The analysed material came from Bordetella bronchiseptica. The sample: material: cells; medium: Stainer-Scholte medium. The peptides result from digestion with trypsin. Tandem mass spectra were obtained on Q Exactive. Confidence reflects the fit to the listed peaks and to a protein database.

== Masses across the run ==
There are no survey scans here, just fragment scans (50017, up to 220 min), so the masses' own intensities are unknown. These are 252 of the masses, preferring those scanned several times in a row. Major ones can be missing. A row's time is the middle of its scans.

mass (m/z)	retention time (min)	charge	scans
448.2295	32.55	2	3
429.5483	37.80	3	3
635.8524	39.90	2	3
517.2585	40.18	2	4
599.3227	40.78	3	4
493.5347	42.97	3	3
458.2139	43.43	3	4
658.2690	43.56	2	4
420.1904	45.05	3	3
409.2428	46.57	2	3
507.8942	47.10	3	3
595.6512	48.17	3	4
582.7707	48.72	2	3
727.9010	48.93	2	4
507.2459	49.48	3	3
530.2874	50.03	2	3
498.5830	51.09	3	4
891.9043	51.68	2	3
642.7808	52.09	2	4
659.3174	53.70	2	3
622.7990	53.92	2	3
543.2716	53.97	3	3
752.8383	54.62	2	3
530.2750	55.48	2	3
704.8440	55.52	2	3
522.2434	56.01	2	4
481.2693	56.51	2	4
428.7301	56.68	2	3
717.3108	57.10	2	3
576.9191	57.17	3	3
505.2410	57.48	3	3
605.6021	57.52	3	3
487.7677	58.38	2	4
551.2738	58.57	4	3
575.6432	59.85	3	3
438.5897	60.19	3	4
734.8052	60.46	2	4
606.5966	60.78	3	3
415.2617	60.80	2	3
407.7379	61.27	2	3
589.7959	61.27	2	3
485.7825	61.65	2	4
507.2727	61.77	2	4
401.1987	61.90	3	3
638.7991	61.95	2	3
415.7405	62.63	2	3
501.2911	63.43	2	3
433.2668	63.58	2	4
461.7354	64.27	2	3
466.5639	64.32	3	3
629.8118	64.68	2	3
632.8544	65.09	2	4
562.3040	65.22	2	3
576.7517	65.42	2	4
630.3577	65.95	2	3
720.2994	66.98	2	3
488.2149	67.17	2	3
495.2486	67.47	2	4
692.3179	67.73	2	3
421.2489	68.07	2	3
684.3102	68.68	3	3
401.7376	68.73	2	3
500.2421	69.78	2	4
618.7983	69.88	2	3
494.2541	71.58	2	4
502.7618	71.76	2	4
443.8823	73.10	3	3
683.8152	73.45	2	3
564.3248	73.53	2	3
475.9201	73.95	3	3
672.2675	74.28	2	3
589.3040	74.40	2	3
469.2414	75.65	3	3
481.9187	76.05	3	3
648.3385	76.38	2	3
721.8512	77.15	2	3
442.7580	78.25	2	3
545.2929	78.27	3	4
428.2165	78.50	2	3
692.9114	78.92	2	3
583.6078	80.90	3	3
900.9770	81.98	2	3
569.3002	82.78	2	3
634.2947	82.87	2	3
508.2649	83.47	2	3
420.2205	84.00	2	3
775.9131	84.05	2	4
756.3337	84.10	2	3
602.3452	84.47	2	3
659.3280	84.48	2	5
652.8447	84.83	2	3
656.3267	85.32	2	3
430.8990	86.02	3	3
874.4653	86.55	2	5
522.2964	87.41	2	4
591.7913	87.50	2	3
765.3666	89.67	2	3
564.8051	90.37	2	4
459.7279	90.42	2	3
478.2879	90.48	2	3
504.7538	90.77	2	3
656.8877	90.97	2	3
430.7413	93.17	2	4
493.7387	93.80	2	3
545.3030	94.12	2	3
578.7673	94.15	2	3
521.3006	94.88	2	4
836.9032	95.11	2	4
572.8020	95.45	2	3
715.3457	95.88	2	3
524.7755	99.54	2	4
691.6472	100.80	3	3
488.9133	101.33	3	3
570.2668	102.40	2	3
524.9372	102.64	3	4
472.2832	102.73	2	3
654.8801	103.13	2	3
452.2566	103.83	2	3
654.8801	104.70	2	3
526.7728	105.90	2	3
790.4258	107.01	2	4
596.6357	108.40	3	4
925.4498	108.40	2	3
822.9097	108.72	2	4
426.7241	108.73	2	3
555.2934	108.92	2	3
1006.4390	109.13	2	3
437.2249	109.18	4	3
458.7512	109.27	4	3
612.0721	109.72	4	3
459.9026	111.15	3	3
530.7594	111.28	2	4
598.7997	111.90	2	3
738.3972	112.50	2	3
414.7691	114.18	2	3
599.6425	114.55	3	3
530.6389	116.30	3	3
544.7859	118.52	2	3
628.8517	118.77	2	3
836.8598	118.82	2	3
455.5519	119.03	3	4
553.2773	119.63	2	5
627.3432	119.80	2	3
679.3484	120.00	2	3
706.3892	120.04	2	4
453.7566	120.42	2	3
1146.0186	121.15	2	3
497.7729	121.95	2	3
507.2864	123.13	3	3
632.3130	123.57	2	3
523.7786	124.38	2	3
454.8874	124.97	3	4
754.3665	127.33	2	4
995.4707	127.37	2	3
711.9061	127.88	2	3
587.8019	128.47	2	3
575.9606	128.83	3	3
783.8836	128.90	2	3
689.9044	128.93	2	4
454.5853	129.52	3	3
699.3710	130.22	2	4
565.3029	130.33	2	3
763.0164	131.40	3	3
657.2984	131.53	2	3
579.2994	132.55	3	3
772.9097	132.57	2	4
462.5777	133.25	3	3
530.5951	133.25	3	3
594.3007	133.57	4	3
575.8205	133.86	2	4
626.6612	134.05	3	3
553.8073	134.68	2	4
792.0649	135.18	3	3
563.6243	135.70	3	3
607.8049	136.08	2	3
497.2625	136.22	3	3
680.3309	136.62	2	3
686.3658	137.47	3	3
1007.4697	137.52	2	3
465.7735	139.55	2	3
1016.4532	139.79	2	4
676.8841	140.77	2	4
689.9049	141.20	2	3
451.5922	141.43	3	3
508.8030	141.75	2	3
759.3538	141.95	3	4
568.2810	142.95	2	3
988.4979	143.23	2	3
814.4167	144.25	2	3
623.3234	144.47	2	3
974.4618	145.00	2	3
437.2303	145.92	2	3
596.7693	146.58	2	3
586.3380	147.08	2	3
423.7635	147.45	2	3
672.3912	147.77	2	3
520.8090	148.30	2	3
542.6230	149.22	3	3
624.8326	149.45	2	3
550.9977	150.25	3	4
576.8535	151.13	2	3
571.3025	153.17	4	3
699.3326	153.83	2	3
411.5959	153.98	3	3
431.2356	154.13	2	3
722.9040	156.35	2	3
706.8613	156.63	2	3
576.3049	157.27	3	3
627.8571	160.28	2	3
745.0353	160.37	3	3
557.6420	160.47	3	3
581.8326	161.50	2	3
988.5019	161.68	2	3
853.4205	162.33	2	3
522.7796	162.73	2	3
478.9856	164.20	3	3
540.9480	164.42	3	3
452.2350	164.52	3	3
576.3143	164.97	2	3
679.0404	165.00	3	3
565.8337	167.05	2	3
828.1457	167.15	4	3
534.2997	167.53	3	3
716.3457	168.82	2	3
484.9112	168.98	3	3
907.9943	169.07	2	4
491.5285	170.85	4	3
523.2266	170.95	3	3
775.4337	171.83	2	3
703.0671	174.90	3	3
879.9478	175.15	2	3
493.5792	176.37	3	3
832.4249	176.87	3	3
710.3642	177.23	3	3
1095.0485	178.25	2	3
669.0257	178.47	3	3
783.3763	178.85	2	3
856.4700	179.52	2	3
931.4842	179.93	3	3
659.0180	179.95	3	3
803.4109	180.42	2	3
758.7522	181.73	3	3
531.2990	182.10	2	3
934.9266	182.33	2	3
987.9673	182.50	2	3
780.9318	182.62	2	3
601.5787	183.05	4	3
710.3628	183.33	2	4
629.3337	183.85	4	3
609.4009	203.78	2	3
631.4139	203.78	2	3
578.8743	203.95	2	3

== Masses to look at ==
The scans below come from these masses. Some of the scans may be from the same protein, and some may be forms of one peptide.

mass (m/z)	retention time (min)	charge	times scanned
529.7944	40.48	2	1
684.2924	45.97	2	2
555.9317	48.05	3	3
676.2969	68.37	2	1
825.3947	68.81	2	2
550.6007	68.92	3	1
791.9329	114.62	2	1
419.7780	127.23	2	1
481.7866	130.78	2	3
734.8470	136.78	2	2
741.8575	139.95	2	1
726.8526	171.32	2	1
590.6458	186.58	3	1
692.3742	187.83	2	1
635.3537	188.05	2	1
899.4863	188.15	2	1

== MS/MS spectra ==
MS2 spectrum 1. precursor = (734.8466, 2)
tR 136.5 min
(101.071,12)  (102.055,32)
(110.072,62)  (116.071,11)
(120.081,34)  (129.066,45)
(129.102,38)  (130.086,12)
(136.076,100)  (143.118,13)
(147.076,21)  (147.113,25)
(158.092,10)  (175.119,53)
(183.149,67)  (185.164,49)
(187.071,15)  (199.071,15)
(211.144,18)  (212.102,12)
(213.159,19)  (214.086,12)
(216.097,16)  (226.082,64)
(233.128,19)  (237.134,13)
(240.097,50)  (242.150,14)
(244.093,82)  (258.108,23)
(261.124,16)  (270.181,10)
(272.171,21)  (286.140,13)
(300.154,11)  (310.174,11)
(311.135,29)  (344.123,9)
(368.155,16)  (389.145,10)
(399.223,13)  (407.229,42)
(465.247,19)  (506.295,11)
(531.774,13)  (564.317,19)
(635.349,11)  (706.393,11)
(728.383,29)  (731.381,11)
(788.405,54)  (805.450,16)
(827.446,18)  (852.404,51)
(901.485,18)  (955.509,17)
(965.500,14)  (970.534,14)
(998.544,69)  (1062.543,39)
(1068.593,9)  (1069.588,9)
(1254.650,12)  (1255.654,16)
Fragment annotation: a1 = 102.06 | imm(Y) = 136.08 | y1-NH3 = 158.09 | y1 = 175.12 | a2 = 216.10 | b2-H2O = 226.08 | b2 = 244.09 | b3-H2O = 389.15 | y9++ = 531.77 | y5 = 635.35 | y6-CH4SO = 731.38 | y7-CH4SO = 788.41 | y7 = 852.40 | y8-CH4SO = 901.49 | y8 = 965.50 | y9-CH4SO = 998.54 | y9 = 1062.54
Ranking:
1. ENYPIGC[Carbamidomethyl]M[Oxidation]VTLR 0.99

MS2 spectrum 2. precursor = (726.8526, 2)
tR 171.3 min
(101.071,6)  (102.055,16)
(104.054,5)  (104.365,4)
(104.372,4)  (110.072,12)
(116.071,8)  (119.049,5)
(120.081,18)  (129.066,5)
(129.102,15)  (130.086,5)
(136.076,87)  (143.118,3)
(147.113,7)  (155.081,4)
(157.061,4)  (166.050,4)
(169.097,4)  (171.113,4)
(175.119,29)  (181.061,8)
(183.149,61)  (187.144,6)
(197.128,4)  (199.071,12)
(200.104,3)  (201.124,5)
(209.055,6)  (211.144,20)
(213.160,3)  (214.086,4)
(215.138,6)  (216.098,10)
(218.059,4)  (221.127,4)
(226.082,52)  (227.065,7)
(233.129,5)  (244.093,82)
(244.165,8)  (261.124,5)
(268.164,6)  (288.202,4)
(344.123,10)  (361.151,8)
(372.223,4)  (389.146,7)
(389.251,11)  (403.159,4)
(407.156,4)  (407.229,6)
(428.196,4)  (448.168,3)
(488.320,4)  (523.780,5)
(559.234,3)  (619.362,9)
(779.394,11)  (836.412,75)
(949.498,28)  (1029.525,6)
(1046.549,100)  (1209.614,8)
Against scan 1, this peptide measures about 15.99 Da lighter. Shared peaks include scan 1's b2 and y1. Shifted by that mass, divided by the ion's charge: that scan's y5 to 619.36, y7 to 836.41, y8 to 949.50, y9 to 1046.55, y9++ to 523.78.
Fragment annotation: a1 = 102.06 | imm(M) = 104.05 | imm(Y) = 136.08 | int IG-CO = 143.12 | int IG = 171.11 | y1 = 175.12 | int PI-CO = 183.15 | int TL-CO = 187.14 | int TL-H2O = 197.13 | int VT = 201.12 | int PI = 211.14 | int TL = 215.14 | a2 = 216.10 | int GC[Carbamidomethyl] = 218.06 | b2-H2O = 226.08 | b2-NH3 = 227.07 | int YP-CO = 233.13 | b2 = 244.09 | int YP = 261.12 | int PIG = 268.16 | y2 = 288.20 | y3-NH3 = 372.22 | b3-H2O = 389.15 | y3 = 389.25 | b3 = 407.16 | int PIGC[Carbamidomethyl] = 428.20 | int GC[Carbamidomethyl]MV = 448.17 | y4 = 488.32 | y9++ = 523.78 | int PIGC[Carbamidomethyl]M = 559.23 | y5 = 619.36 | y6 = 779.39 | y7 = 836.41 | y8 = 949.50 | y9-NH3 = 1029.53 | y9 = 1046.55 | y10 = 1209.61
Ranking:
1. ENYPIGC[Carbamidomethyl]MVTLR 0.99

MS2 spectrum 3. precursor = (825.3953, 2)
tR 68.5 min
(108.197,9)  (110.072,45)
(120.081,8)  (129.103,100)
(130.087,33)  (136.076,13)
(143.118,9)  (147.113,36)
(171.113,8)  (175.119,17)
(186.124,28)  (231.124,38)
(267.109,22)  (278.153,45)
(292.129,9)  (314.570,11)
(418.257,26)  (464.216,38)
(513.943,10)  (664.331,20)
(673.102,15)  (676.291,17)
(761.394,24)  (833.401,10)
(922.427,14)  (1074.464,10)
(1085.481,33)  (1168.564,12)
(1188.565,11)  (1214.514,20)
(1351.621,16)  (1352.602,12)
Fragment annotation: imm(H) = 110.07 | y1-H2O = 129.10 | y1-NH3 = 130.09 | imm(Y) = 136.08 | a2 = 143.12 | y1 = 147.11 | b2 = 171.11 | int GK = 186.12 | int HE = 267.11 | y2 = 278.15 | b4-H2O = 418.26 | y4 = 464.22 | y6 = 664.33 | y11++ = 676.29 | y8 = 922.43 | y9 = 1085.48 | b10-H2O = 1168.56 | y10 = 1214.51
Ranking:
1. LGKHEYEESIGEMK 0.99

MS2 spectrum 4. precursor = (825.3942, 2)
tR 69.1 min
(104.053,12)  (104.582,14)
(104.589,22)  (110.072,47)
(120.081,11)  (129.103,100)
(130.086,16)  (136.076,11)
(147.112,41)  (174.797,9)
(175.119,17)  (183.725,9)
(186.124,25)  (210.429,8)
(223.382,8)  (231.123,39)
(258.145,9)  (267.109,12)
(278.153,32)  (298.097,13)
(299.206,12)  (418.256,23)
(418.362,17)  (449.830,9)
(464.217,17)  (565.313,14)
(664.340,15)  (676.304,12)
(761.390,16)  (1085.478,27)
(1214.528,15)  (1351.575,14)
The same precursor as scan 3. Shared peaks include scan 3's y1, y2, y4, y6, y9, y10 and y11++.
Fragment annotation: imm(M) = 104.05 | imm(H) = 110.07 | y1-H2O = 129.10 | y1-NH3 = 130.09 | imm(Y) = 136.08 | y1 = 147.11 | int GK = 186.12 | int SIG = 258.15 | int HE = 267.11 | y2 = 278.15 | b3 = 299.21 | b4-H2O = 418.26 | y4 = 464.22 | b5 = 565.31 | y6 = 664.34 | y11++ = 676.30 | y9 = 1085.48 | y10 = 1214.53 | y11 = 1351.58
Ranking:
1. LGKHEYEESIGEMK 0.99

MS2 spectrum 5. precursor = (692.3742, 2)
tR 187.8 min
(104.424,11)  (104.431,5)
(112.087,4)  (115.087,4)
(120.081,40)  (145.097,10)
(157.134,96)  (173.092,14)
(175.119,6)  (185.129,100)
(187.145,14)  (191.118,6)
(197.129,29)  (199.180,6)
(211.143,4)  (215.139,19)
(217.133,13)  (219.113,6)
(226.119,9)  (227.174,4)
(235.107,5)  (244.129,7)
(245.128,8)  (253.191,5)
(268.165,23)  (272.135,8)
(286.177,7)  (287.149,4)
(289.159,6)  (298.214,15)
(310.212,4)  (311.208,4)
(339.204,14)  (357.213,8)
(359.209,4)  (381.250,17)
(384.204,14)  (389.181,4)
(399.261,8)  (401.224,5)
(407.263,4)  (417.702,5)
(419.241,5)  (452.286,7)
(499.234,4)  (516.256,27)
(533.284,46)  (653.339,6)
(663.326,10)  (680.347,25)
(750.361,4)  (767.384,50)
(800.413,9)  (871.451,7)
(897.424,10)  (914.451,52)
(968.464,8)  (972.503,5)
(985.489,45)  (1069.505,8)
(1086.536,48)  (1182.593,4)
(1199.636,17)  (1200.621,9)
Fragment annotation: imm(R-NH3) = 112.09 | imm(F) = 120.08 | int TA-CO = 145.10 | a2 = 157.13 | int TA = 173.09 | b2 = 185.13 | int LT-CO = 187.15 | int AF-CO = 191.12 | int LT-H2O = 197.13 | int LL-CO = 199.18 | int LT = 215.14 | int FP-CO = 217.13 | int AF = 219.11 | int LL = 227.17 | int FS = 235.11 | int FP = 245.13 | int LTA-H2O = 268.17 | y2-NH3 = 272.14 | int LTA = 286.18 | y2 = 289.16 | b3 = 298.21 | b4-H2O = 381.25 | b4 = 399.26 | b5-H2O = 452.29 | y4-NH3 = 516.26 | y4 = 533.28 | y5-NH3 = 663.33 | y5 = 680.35 | y6-NH3 = 750.36 | y6 = 767.38 | y7-NH3 = 897.42 | y7 = 914.45 | y8-NH3 = 968.46 | y8 = 985.49 | y9-NH3 = 1069.51 | y9 = 1086.54 | y10-NH3 = 1182.59
Ranking:
1. ALLTAFSFPFRN 0.99

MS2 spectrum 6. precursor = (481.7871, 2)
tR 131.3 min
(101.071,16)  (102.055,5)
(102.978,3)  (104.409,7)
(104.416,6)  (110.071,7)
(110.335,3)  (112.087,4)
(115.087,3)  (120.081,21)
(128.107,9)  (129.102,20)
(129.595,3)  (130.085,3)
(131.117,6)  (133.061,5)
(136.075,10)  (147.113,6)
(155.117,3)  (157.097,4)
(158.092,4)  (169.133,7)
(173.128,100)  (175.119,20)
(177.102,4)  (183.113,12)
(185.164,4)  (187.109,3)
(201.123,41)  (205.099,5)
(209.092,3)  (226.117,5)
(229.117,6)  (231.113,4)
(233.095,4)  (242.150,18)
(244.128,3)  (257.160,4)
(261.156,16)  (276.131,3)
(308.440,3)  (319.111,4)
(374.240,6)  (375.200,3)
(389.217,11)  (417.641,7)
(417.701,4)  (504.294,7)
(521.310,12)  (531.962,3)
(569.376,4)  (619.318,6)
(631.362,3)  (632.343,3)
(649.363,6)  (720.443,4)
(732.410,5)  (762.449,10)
Fragment annotation: imm(Q) = 101.07 | imm(F) = 120.08 | y1-H2O = 129.10 | y1-NH3 = 130.09 | y1 = 147.11 | a2 = 173.13 | b2-H2O = 183.11 | b2 = 201.12 | int IQ = 242.15 | y2-NH3 = 244.13 | y2 = 261.16 | y3 = 374.24 | int FLN = 375.20 | int IQF = 389.22 | y4 = 521.31 | y5-NH3 = 632.34 | y5 = 649.36 | y6 = 762.45
Ranking:
1. TVIQFLNK 0.99

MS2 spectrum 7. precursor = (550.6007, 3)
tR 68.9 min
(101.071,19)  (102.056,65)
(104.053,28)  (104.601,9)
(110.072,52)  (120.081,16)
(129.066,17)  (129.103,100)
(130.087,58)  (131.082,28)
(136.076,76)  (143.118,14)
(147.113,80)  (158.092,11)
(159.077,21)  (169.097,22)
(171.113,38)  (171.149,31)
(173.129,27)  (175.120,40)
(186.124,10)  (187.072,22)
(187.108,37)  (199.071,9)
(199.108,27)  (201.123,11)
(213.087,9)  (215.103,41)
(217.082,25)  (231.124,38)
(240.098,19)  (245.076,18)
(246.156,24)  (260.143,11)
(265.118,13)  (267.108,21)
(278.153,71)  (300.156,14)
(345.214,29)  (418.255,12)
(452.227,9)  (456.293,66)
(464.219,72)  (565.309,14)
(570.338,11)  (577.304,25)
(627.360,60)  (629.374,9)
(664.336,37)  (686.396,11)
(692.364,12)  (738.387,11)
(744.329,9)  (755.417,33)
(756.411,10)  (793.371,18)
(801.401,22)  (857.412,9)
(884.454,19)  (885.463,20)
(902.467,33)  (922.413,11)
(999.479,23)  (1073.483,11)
The same neutral mass as scan 3, in a different charge state and at about the same time. Recurring here: scan 3's b2, y1, y2, y4, y6 and y8.
Fragment annotation: imm(E) = 102.06 | imm(M) = 104.05 | imm(H) = 110.07 | y1-H2O = 129.10 | y1-NH3 = 130.09 | imm(Y) = 136.08 | a2 = 143.12 | y1 = 147.11 | b2 = 171.11 | y2-H2O = 260.14 | y2 = 278.15 | int IGE = 300.16 | b4-H2O = 418.26 | int GKHE = 452.23 | y4 = 464.22 | b5 = 565.31 | y5 = 577.30 | y6 = 664.34 | y7 = 793.37 | b7 = 857.41 | y8 = 922.41 | b9 = 1073.48
Ranking:
1. LGKHEYEESIGEMK 0.99

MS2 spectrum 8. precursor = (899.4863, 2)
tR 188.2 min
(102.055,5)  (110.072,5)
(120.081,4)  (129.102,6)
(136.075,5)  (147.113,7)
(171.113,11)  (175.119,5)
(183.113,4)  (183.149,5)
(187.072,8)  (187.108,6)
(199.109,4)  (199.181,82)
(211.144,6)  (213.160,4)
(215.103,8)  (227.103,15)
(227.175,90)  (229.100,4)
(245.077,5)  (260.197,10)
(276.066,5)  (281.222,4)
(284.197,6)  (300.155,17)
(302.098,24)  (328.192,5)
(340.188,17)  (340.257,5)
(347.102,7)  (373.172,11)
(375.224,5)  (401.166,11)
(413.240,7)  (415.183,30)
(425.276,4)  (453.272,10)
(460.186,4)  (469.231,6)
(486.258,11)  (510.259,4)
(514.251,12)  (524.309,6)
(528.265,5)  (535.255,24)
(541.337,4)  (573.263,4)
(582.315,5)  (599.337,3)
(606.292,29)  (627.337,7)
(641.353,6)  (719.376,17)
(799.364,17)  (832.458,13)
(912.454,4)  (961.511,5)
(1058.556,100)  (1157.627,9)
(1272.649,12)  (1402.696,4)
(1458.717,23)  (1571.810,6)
Fragment annotation: imm(E) = 102.06 | y1-H2O = 129.10 | y1 = 147.11 | int IG = 171.11 | int GE = 187.07 | int DV-CO = 187.11 | int PE-CO = 199.11 | a2 = 199.18 | int DV = 215.10 | int PE = 227.10 | b2 = 227.18 | int ED = 245.08 | y2 = 260.20 | int C[Carbamidomethyl]D = 276.07 | int LIG = 284.20 | int IGE = 300.16 | int GED = 302.10 | int PEL = 340.19 | b3 = 340.26 | int AC[Carbamidomethyl]D = 347.10 | y3 = 375.22 | int GEDV = 401.17 | int LIGE = 413.24 | int IGED = 415.18 | int PELL = 453.27 | int LAC[Carbamidomethyl]D = 460.19 | int PELLA = 524.31 | y4 = 535.26 | y5 = 606.29 | b6 = 641.35 | y6 = 719.38 | y7 = 832.46 | y8 = 961.51 | y9 = 1058.56 | y10 = 1157.63 | y11 = 1272.65 | y13 = 1458.72 | y14 = 1571.81
Ranking:
1. LLIGEDVPELLAC[Carbamidomethyl]DLK 0.99

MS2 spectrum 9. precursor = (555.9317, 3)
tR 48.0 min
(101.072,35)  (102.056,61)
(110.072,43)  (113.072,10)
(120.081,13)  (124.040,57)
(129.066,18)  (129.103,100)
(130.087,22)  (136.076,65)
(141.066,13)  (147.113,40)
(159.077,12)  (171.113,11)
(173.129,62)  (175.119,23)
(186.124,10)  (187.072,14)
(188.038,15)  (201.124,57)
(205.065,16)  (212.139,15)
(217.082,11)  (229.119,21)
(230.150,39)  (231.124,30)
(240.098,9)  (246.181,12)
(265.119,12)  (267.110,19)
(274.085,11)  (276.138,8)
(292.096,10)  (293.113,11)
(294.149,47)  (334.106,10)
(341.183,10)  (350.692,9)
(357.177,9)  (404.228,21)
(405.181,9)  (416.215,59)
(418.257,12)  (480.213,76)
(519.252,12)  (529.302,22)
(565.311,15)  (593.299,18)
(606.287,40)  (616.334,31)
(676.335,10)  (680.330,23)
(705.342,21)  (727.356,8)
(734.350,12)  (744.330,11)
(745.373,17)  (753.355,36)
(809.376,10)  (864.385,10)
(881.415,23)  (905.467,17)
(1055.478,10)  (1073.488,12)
Compared with scan 7, this peptide measures about 15.99 Da heavier. The peaks in common include that scan's b2, b5, b9 and y1. Shifted by that mass: scan 7's y2 to 294.15, y4 to 480.21, y5 to 593.30, y6 to 680.33, y7 to 809.38.
Fragment annotation: imm(E) = 102.06 | imm(H) = 110.07 | y1-H2O = 129.10 | y1-NH3 = 130.09 | imm(Y) = 136.08 | y1 = 147.11 | b2 = 171.11 | y2-CH4SO = 230.15 | y2-H2O = 276.14 | y2 = 294.15 | int GEM[Oxidation] = 334.11 | y3-H2O = 405.18 | y4-CH4SO = 416.22 | b4-H2O = 418.26 | y4 = 480.21 | y5-CH4SO = 529.30 | b5 = 565.31 | y5 = 593.30 | y6-CH4SO = 616.33 | y6 = 680.33 | y7-CH4SO = 745.37 | y7 = 809.38 | b9-H2O = 1055.48 | b9 = 1073.49
Ranking:
1. LGKHEYEESIGEM[Oxidation]K 0.99

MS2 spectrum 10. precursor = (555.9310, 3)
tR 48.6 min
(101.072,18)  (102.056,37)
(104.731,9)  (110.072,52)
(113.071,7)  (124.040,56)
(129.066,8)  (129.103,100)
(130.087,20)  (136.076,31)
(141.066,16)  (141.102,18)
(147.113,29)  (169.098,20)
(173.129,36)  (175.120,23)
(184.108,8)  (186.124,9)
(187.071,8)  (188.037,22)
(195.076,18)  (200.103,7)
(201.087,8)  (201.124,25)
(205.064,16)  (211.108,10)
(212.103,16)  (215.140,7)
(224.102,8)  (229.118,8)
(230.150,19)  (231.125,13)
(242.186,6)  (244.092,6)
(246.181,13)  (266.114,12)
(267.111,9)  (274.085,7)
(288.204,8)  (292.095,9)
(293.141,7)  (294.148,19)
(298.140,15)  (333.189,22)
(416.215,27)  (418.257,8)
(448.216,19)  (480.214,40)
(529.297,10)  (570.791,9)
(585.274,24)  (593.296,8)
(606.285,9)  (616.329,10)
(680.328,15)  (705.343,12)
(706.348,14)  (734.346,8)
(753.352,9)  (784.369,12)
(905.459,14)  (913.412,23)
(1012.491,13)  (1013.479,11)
Same precursor as scan 9. Recurring here: that scan's y1, y2, y4, y5 and y6.
Fragment annotation: imm(E) = 102.06 | imm(H) = 110.07 | y1-H2O = 129.10 | y1-NH3 = 130.09 | imm(Y) = 136.08 | b3-H2O++ = 141.10 | y1 = 147.11 | y2-CH4SO = 230.15 | y2 = 294.15 | y4-CH4SO = 416.22 | b4-H2O = 418.26 | y4 = 480.21 | y5-CH4SO = 529.30 | b10-NH3++ = 585.27 | y5 = 593.30 | y6-CH4SO = 616.33 | y6 = 680.33
Ranking:
1. LGKHEYEESIGEM[Oxidation]K 0.90
Looks chimeric with: NPAEIKVEAQHDASR, charge 3, m/z 555.62; its peaks: y1 = 175.12 | b2 = 212.10 | y3 = 333.19 | y4 = 448.22 | y7 = 784.37 | y8 = 913.41

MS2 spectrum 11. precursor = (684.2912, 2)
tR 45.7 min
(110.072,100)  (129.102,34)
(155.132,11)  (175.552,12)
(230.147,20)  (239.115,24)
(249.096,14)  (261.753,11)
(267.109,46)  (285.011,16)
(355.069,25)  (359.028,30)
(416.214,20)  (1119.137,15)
Fragment annotation: imm(H) = 110.07 | y1-H2O = 129.10 | a2 = 239.12 | b2-H2O = 249.10 | b2 = 267.11 | y4-CH4SO = 416.21
Ranking:
1. HEYEESIGEM[Oxidation]K 0.60
2. other 0.40

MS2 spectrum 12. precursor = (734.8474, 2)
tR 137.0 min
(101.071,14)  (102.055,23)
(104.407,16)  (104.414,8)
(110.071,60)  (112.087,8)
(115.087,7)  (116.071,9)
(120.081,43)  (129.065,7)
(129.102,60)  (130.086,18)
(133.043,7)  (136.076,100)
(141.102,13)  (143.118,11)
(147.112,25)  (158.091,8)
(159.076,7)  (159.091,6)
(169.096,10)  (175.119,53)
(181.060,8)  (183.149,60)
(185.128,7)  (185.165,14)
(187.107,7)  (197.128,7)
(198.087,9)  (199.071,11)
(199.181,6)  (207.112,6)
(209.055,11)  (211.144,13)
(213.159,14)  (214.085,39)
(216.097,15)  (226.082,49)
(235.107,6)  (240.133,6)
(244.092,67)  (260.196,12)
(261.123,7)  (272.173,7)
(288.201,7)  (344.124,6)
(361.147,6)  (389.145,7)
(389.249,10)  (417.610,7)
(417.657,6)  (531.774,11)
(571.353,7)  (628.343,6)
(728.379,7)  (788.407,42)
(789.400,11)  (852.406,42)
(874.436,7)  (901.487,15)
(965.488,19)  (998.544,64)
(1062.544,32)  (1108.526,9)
Same precursor as scan 1. Shared peaks include scan 1's b2, y1, y7, y8, y9 and y9++.
Fragment annotation: a1 = 102.06 | imm(R-NH3) = 112.09 | imm(C(cam)) = 133.04 | imm(Y) = 136.08 | y1-NH3 = 158.09 | y1 = 175.12 | a2 = 216.10 | b2-H2O = 226.08 | b2 = 244.09 | y2 = 288.20 | b3-H2O = 389.15 | y3 = 389.25 | y9++ = 531.77 | y5-CH4SO = 571.35 | y7-CH4SO = 788.41 | y7 = 852.41 | y8-CH4SO = 901.49 | y8 = 965.49 | y9-CH4SO = 998.54 | y9 = 1062.54
Ranking:
1. ENYPIGC[Carbamidomethyl]M[Oxidation]VTLR 0.99

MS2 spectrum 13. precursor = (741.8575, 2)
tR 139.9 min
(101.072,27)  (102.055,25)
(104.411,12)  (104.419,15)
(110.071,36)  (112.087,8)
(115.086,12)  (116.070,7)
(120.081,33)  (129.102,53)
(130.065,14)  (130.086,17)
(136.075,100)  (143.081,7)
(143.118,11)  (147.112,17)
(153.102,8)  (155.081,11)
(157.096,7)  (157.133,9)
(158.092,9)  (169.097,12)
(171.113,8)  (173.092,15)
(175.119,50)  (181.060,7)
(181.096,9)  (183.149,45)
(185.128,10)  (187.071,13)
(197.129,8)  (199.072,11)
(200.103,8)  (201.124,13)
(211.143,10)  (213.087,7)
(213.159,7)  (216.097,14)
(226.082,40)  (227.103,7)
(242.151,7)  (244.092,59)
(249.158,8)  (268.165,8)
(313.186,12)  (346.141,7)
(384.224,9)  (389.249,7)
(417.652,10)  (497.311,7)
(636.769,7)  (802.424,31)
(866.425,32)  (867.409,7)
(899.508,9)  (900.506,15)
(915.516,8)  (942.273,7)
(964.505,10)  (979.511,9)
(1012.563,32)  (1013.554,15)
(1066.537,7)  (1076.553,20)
Compared with scan 12, the neutral mass is about 14.02 Da heavier. Recurring here: scan 12's b2, y1 and y3. Shifted by that mass: scan 12's y7 to 866.43, y8 to 979.51, y9 to 1076.55.
Fragment annotation: a1 = 102.06 | imm(R-NH3) = 112.09 | imm(Y) = 136.08 | y1-NH3 = 158.09 | y1 = 175.12 | a2 = 216.10 | b2-H2O = 226.08 | b2 = 244.09 | int PIG = 268.17 | y3 = 389.25 | y7-CH4SO = 802.42 | y7 = 866.43 | y8 = 979.51 | y9-CH4SO = 1012.56 | y9 = 1076.55
Ranking:
1. ENYPIGC[Propionamide]M[Oxidation]VTLR 0.70
2. other 0.30

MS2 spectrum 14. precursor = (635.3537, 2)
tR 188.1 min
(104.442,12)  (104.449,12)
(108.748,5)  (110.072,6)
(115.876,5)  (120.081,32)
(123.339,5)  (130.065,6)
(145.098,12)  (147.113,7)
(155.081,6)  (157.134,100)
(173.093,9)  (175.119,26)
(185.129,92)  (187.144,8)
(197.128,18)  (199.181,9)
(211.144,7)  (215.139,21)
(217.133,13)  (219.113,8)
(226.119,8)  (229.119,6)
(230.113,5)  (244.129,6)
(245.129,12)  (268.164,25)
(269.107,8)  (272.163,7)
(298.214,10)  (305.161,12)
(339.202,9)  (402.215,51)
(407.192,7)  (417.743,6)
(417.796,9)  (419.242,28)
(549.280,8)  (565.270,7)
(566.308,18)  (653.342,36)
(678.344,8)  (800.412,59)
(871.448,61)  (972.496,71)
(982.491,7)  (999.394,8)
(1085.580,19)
Relative to scan 5, the neutral mass is about 114.04 Da lighter. Shared peaks include that scan's b2 and b3. Moved by the same mass: that scan's y2 to 175.12 (y1 here), y4 to 419.24 (y3 here), y5 to 566.31 (y4 here), y6 to 653.34 (y5 here), y7 to 800.41 (y6 here).
Fragment annotation: imm(F) = 120.08 | int TA-CO = 145.10 | int TA-H2O = 155.08 | a2 = 157.13 | int TA = 173.09 | y1 = 175.12 | b2 = 185.13 | int LT-CO = 187.14 | int LT-H2O = 197.13 | int LT = 215.14 | int FP-CO = 217.13 | int AF = 219.11 | int FP = 245.13 | b3 = 298.21 | y2-NH3 = 305.16 | y3-NH3 = 402.22 | int TAFS = 407.19 | y3 = 419.24 | y4-NH3 = 549.28 | y4 = 566.31 | y5 = 653.34 | y6 = 800.41 | y7 = 871.45 | y8 = 972.50 | y9 = 1085.58
Ranking:
1. ALLTAFSFPFR 0.99

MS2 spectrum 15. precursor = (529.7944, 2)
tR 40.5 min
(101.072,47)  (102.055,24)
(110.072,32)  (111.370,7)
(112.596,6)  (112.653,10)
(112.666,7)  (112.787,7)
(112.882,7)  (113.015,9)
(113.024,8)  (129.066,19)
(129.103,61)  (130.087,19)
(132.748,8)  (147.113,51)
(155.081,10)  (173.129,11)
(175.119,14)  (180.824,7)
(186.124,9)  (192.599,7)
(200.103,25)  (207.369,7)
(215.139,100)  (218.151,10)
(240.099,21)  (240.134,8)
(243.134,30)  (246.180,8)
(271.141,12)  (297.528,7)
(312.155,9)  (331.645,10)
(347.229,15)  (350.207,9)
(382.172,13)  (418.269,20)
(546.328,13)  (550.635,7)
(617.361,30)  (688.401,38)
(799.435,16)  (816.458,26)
Fragment annotation: imm(Q) = 101.07 | imm(E) = 102.06 | y1-H2O = 129.10 | y1-NH3 = 130.09 | y1 = 147.11 | int QA = 200.10 | a2 = 215.14 | b2 = 243.13 | y2 = 246.18 | int QAA = 271.14 | y3 = 347.23 | y4 = 418.27 | y5 = 546.33 | y6 = 617.36 | y7 = 688.40 | y8-NH3 = 799.44 | y8 = 816.46
Ranking:
1. LEQAAQATVK 0.99

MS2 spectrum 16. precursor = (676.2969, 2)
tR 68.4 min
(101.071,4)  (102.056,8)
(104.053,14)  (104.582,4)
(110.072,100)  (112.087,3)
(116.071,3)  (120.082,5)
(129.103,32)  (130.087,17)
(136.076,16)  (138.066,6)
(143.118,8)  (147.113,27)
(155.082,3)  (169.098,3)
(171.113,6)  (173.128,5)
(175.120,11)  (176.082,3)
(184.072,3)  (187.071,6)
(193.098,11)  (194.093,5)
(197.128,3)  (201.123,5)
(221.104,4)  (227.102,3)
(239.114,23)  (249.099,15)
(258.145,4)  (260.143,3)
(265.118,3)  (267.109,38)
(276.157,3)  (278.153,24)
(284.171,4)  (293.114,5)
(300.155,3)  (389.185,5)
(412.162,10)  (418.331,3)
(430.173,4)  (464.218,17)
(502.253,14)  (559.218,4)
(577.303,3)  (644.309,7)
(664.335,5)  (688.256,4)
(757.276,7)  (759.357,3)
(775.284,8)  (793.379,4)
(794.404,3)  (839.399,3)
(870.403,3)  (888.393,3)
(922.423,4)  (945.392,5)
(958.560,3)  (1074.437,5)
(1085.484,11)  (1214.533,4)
Relative to scan 4, this peptide measures about 298.19 Da lighter. Recurring here: scan 4's y1, y2, y4, y6, y9 and y10.
Fragment annotation: imm(E) = 102.06 | imm(M) = 104.05 | imm(H) = 110.07 | y1-H2O = 129.10 | y1-NH3 = 130.09 | imm(Y) = 136.08 | int IG-CO = 143.12 | y1 = 147.11 | int IG = 171.11 | int SI-CO = 173.13 | int GE = 187.07 | int SI = 201.12 | a2 = 239.11 | b2-H2O = 249.10 | int SIG = 258.15 | y2-H2O = 260.14 | int EY-CO = 265.12 | b2 = 267.11 | y2 = 278.15 | int EY = 293.11 | int IGE = 300.16 | y3-H2O = 389.19 | b3-H2O = 412.16 | b3 = 430.17 | y4 = 464.22 | b4 = 559.22 | y5 = 577.30 | y6 = 664.34 | b5 = 688.26 | b6-H2O = 757.28 | b6 = 775.28 | y7 = 793.38 | y8 = 922.42 | b8 = 945.39 | b9 = 1074.44 | y9 = 1085.48 | y10 = 1214.53
Ranking:
1. HEYEESIGEMK 0.99

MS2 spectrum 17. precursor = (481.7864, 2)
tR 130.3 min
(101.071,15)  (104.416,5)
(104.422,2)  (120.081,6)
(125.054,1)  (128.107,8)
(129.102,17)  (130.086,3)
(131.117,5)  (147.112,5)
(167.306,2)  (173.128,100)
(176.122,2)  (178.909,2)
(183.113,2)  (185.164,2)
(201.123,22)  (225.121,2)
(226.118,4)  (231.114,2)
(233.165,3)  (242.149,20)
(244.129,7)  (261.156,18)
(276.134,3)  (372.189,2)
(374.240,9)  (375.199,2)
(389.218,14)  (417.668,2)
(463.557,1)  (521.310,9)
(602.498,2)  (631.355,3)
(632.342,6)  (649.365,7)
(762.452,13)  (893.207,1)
Same precursor as scan 6. Shared peaks include that scan's b2, y1, y2, y3, y4, y5 and y6.
Fragment annotation: imm(Q) = 101.07 | imm(F) = 120.08 | y1-H2O = 129.10 | y1-NH3 = 130.09 | y1 = 147.11 | a2 = 173.13 | b2-H2O = 183.11 | b2 = 201.12 | int IQ = 242.15 | y2-NH3 = 244.13 | y2 = 261.16 | int QF = 276.13 | y3 = 374.24 | int IQF = 389.22 | y4 = 521.31 | y5-NH3 = 632.34 | y5 = 649.37 | y6 = 762.45
Ranking:
1. TVIQFLNK 0.99

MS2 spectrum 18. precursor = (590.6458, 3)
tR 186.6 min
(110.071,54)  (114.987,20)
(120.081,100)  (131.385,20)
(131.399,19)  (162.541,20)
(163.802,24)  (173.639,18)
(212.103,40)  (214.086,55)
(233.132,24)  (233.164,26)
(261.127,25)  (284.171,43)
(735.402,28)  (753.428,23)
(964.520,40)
Fragment annotation: imm(H) = 110.07 | imm(F) = 120.08 | int PN = 212.10 | int M[Oxidation]L-CO = 233.13 | a2 = 233.16 | int M[Oxidation]L = 261.13 | y2 = 284.17 | y6-H2O = 735.40 | y6 = 753.43 | y8 = 964.52
Ranking:
1. IFM[Oxidation]LDGLPNLQDLHK 0.60
2. other 0.40

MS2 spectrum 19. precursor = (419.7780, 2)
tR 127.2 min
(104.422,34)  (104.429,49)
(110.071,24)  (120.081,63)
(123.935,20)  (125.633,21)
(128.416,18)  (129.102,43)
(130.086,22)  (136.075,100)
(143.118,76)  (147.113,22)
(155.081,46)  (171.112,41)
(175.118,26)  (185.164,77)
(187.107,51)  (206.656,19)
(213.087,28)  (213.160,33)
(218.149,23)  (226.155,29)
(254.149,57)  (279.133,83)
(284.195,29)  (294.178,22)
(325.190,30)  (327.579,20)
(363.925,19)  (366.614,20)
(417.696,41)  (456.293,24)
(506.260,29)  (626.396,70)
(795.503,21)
Fragment annotation: y1 = 175.12 | a2 = 185.16 | b2 = 213.16 | b3 = 284.20 | y4 = 456.29 | y6 = 626.40
Ranking:
1. LVAVALPR 0.99

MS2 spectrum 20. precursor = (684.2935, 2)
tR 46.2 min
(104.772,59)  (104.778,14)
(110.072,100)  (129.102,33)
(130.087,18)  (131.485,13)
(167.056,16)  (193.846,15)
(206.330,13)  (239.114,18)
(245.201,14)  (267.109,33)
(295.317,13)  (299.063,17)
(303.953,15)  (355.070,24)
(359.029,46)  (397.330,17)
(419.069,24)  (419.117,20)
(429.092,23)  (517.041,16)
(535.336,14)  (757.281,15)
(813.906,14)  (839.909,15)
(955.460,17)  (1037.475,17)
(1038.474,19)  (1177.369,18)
Fragment annotation: imm(H) = 110.07 | y1-H2O = 129.10 | y1-NH3 = 130.09 | a2 = 239.11 | b2 = 267.11 | b6-H2O = 757.28 | y9-CH4SO = 1037.48 | y9-CH4SO isotope = 1038.47
Ranking:
1. HEYEESIGEM[Oxidation]K 0.60
2. other 0.40

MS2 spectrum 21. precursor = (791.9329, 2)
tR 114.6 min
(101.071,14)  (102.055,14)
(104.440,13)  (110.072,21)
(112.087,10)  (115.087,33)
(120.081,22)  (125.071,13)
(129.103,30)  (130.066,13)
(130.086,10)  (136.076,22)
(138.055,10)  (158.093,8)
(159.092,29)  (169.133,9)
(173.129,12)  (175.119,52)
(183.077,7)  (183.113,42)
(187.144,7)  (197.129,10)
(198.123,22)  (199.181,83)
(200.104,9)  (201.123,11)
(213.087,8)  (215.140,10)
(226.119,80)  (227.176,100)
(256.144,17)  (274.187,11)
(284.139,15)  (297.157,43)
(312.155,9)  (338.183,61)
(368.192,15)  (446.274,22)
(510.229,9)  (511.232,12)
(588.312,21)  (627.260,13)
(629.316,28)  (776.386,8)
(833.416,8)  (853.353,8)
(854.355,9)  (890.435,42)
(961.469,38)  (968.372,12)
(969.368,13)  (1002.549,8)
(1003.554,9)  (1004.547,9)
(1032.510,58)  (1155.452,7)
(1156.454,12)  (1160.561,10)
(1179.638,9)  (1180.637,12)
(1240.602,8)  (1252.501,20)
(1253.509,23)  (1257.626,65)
Fragment annotation: imm(Q) = 101.07 | imm(R-NH3) = 112.09 | y1-NH3 = 158.09 | y1 = 175.12 | a2 = 199.18 | int AAG = 200.10 | b2 = 227.18 | int PQA = 297.16 | int PQAA = 368.19 | y4 = 446.27 | y13++ = 629.32 | y7 = 776.39 | y8 = 833.42 | y9 = 890.44 | y10 = 961.47 | b11-H2O = 1004.55 | y11 = 1032.51 | y12 = 1160.56 | y13-NH3 = 1240.60 | y13 = 1257.63
Ranking:
1. IIVPQAAGGTNDTVAR 0.99

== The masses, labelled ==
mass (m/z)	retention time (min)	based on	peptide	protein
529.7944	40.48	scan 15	LEQAAQATVK	bfr
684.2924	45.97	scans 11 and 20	HEYEESIGEM[Oxidation]K (uncertain)	bfr, if the peptide is right
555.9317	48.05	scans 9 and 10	LGKHEYEESIGEM[Oxidation]K	bfr
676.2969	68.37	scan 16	HEYEESIGEMK	bfr
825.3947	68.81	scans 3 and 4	LGKHEYEESIGEMK	bfr
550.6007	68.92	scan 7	LGKHEYEESIGEMK	bfr
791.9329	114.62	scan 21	IIVPQAAGGTNDTVAR	Tripartite tricarboxylate transporter family receptor (A0ABR4RDD8)
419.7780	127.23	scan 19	LVAVALPR	rplE
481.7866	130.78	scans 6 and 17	TVIQFLNK	bfr
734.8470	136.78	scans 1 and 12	ENYPIGC[Carbamidomethyl]M[Oxidation]VTLR	rplE
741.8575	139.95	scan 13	ENYPIGC[Propionamide]M[Oxidation]VTLR (uncertain)	rplE, if the peptide is right
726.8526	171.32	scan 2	ENYPIGC[Carbamidomethyl]MVTLR	rplE
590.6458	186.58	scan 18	IFM[Oxidation]LDGLPNLQDLHK (uncertain)	bfr, if the peptide is right
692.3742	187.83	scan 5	ALLTAFSFPFRN	rplE
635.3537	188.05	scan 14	ALLTAFSFPFR	rplE
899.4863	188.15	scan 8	LLIGEDVPELLAC[Carbamidomethyl]DLK	bfr

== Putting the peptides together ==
- Scans 1, 2, 5, 12, 14 and 19: 4 peptides of Large ribosomal subunit protein uL5 (rplE, Q7WRB1). These scans cover residues 81-92, 103-110 and 168-179 of its 179 residues. Scan 13 may belong here too.
- Scans 3, 4, 6, 7, 8, 9, 10, 15, 16 and 17: 5 peptides of Bacterioferritin (bfr, A0ABR4RG81). These scans cover residues 6-13, 40-53 and 77-102 of its 158 residues. Scans 11, 18 and 20 may belong here too.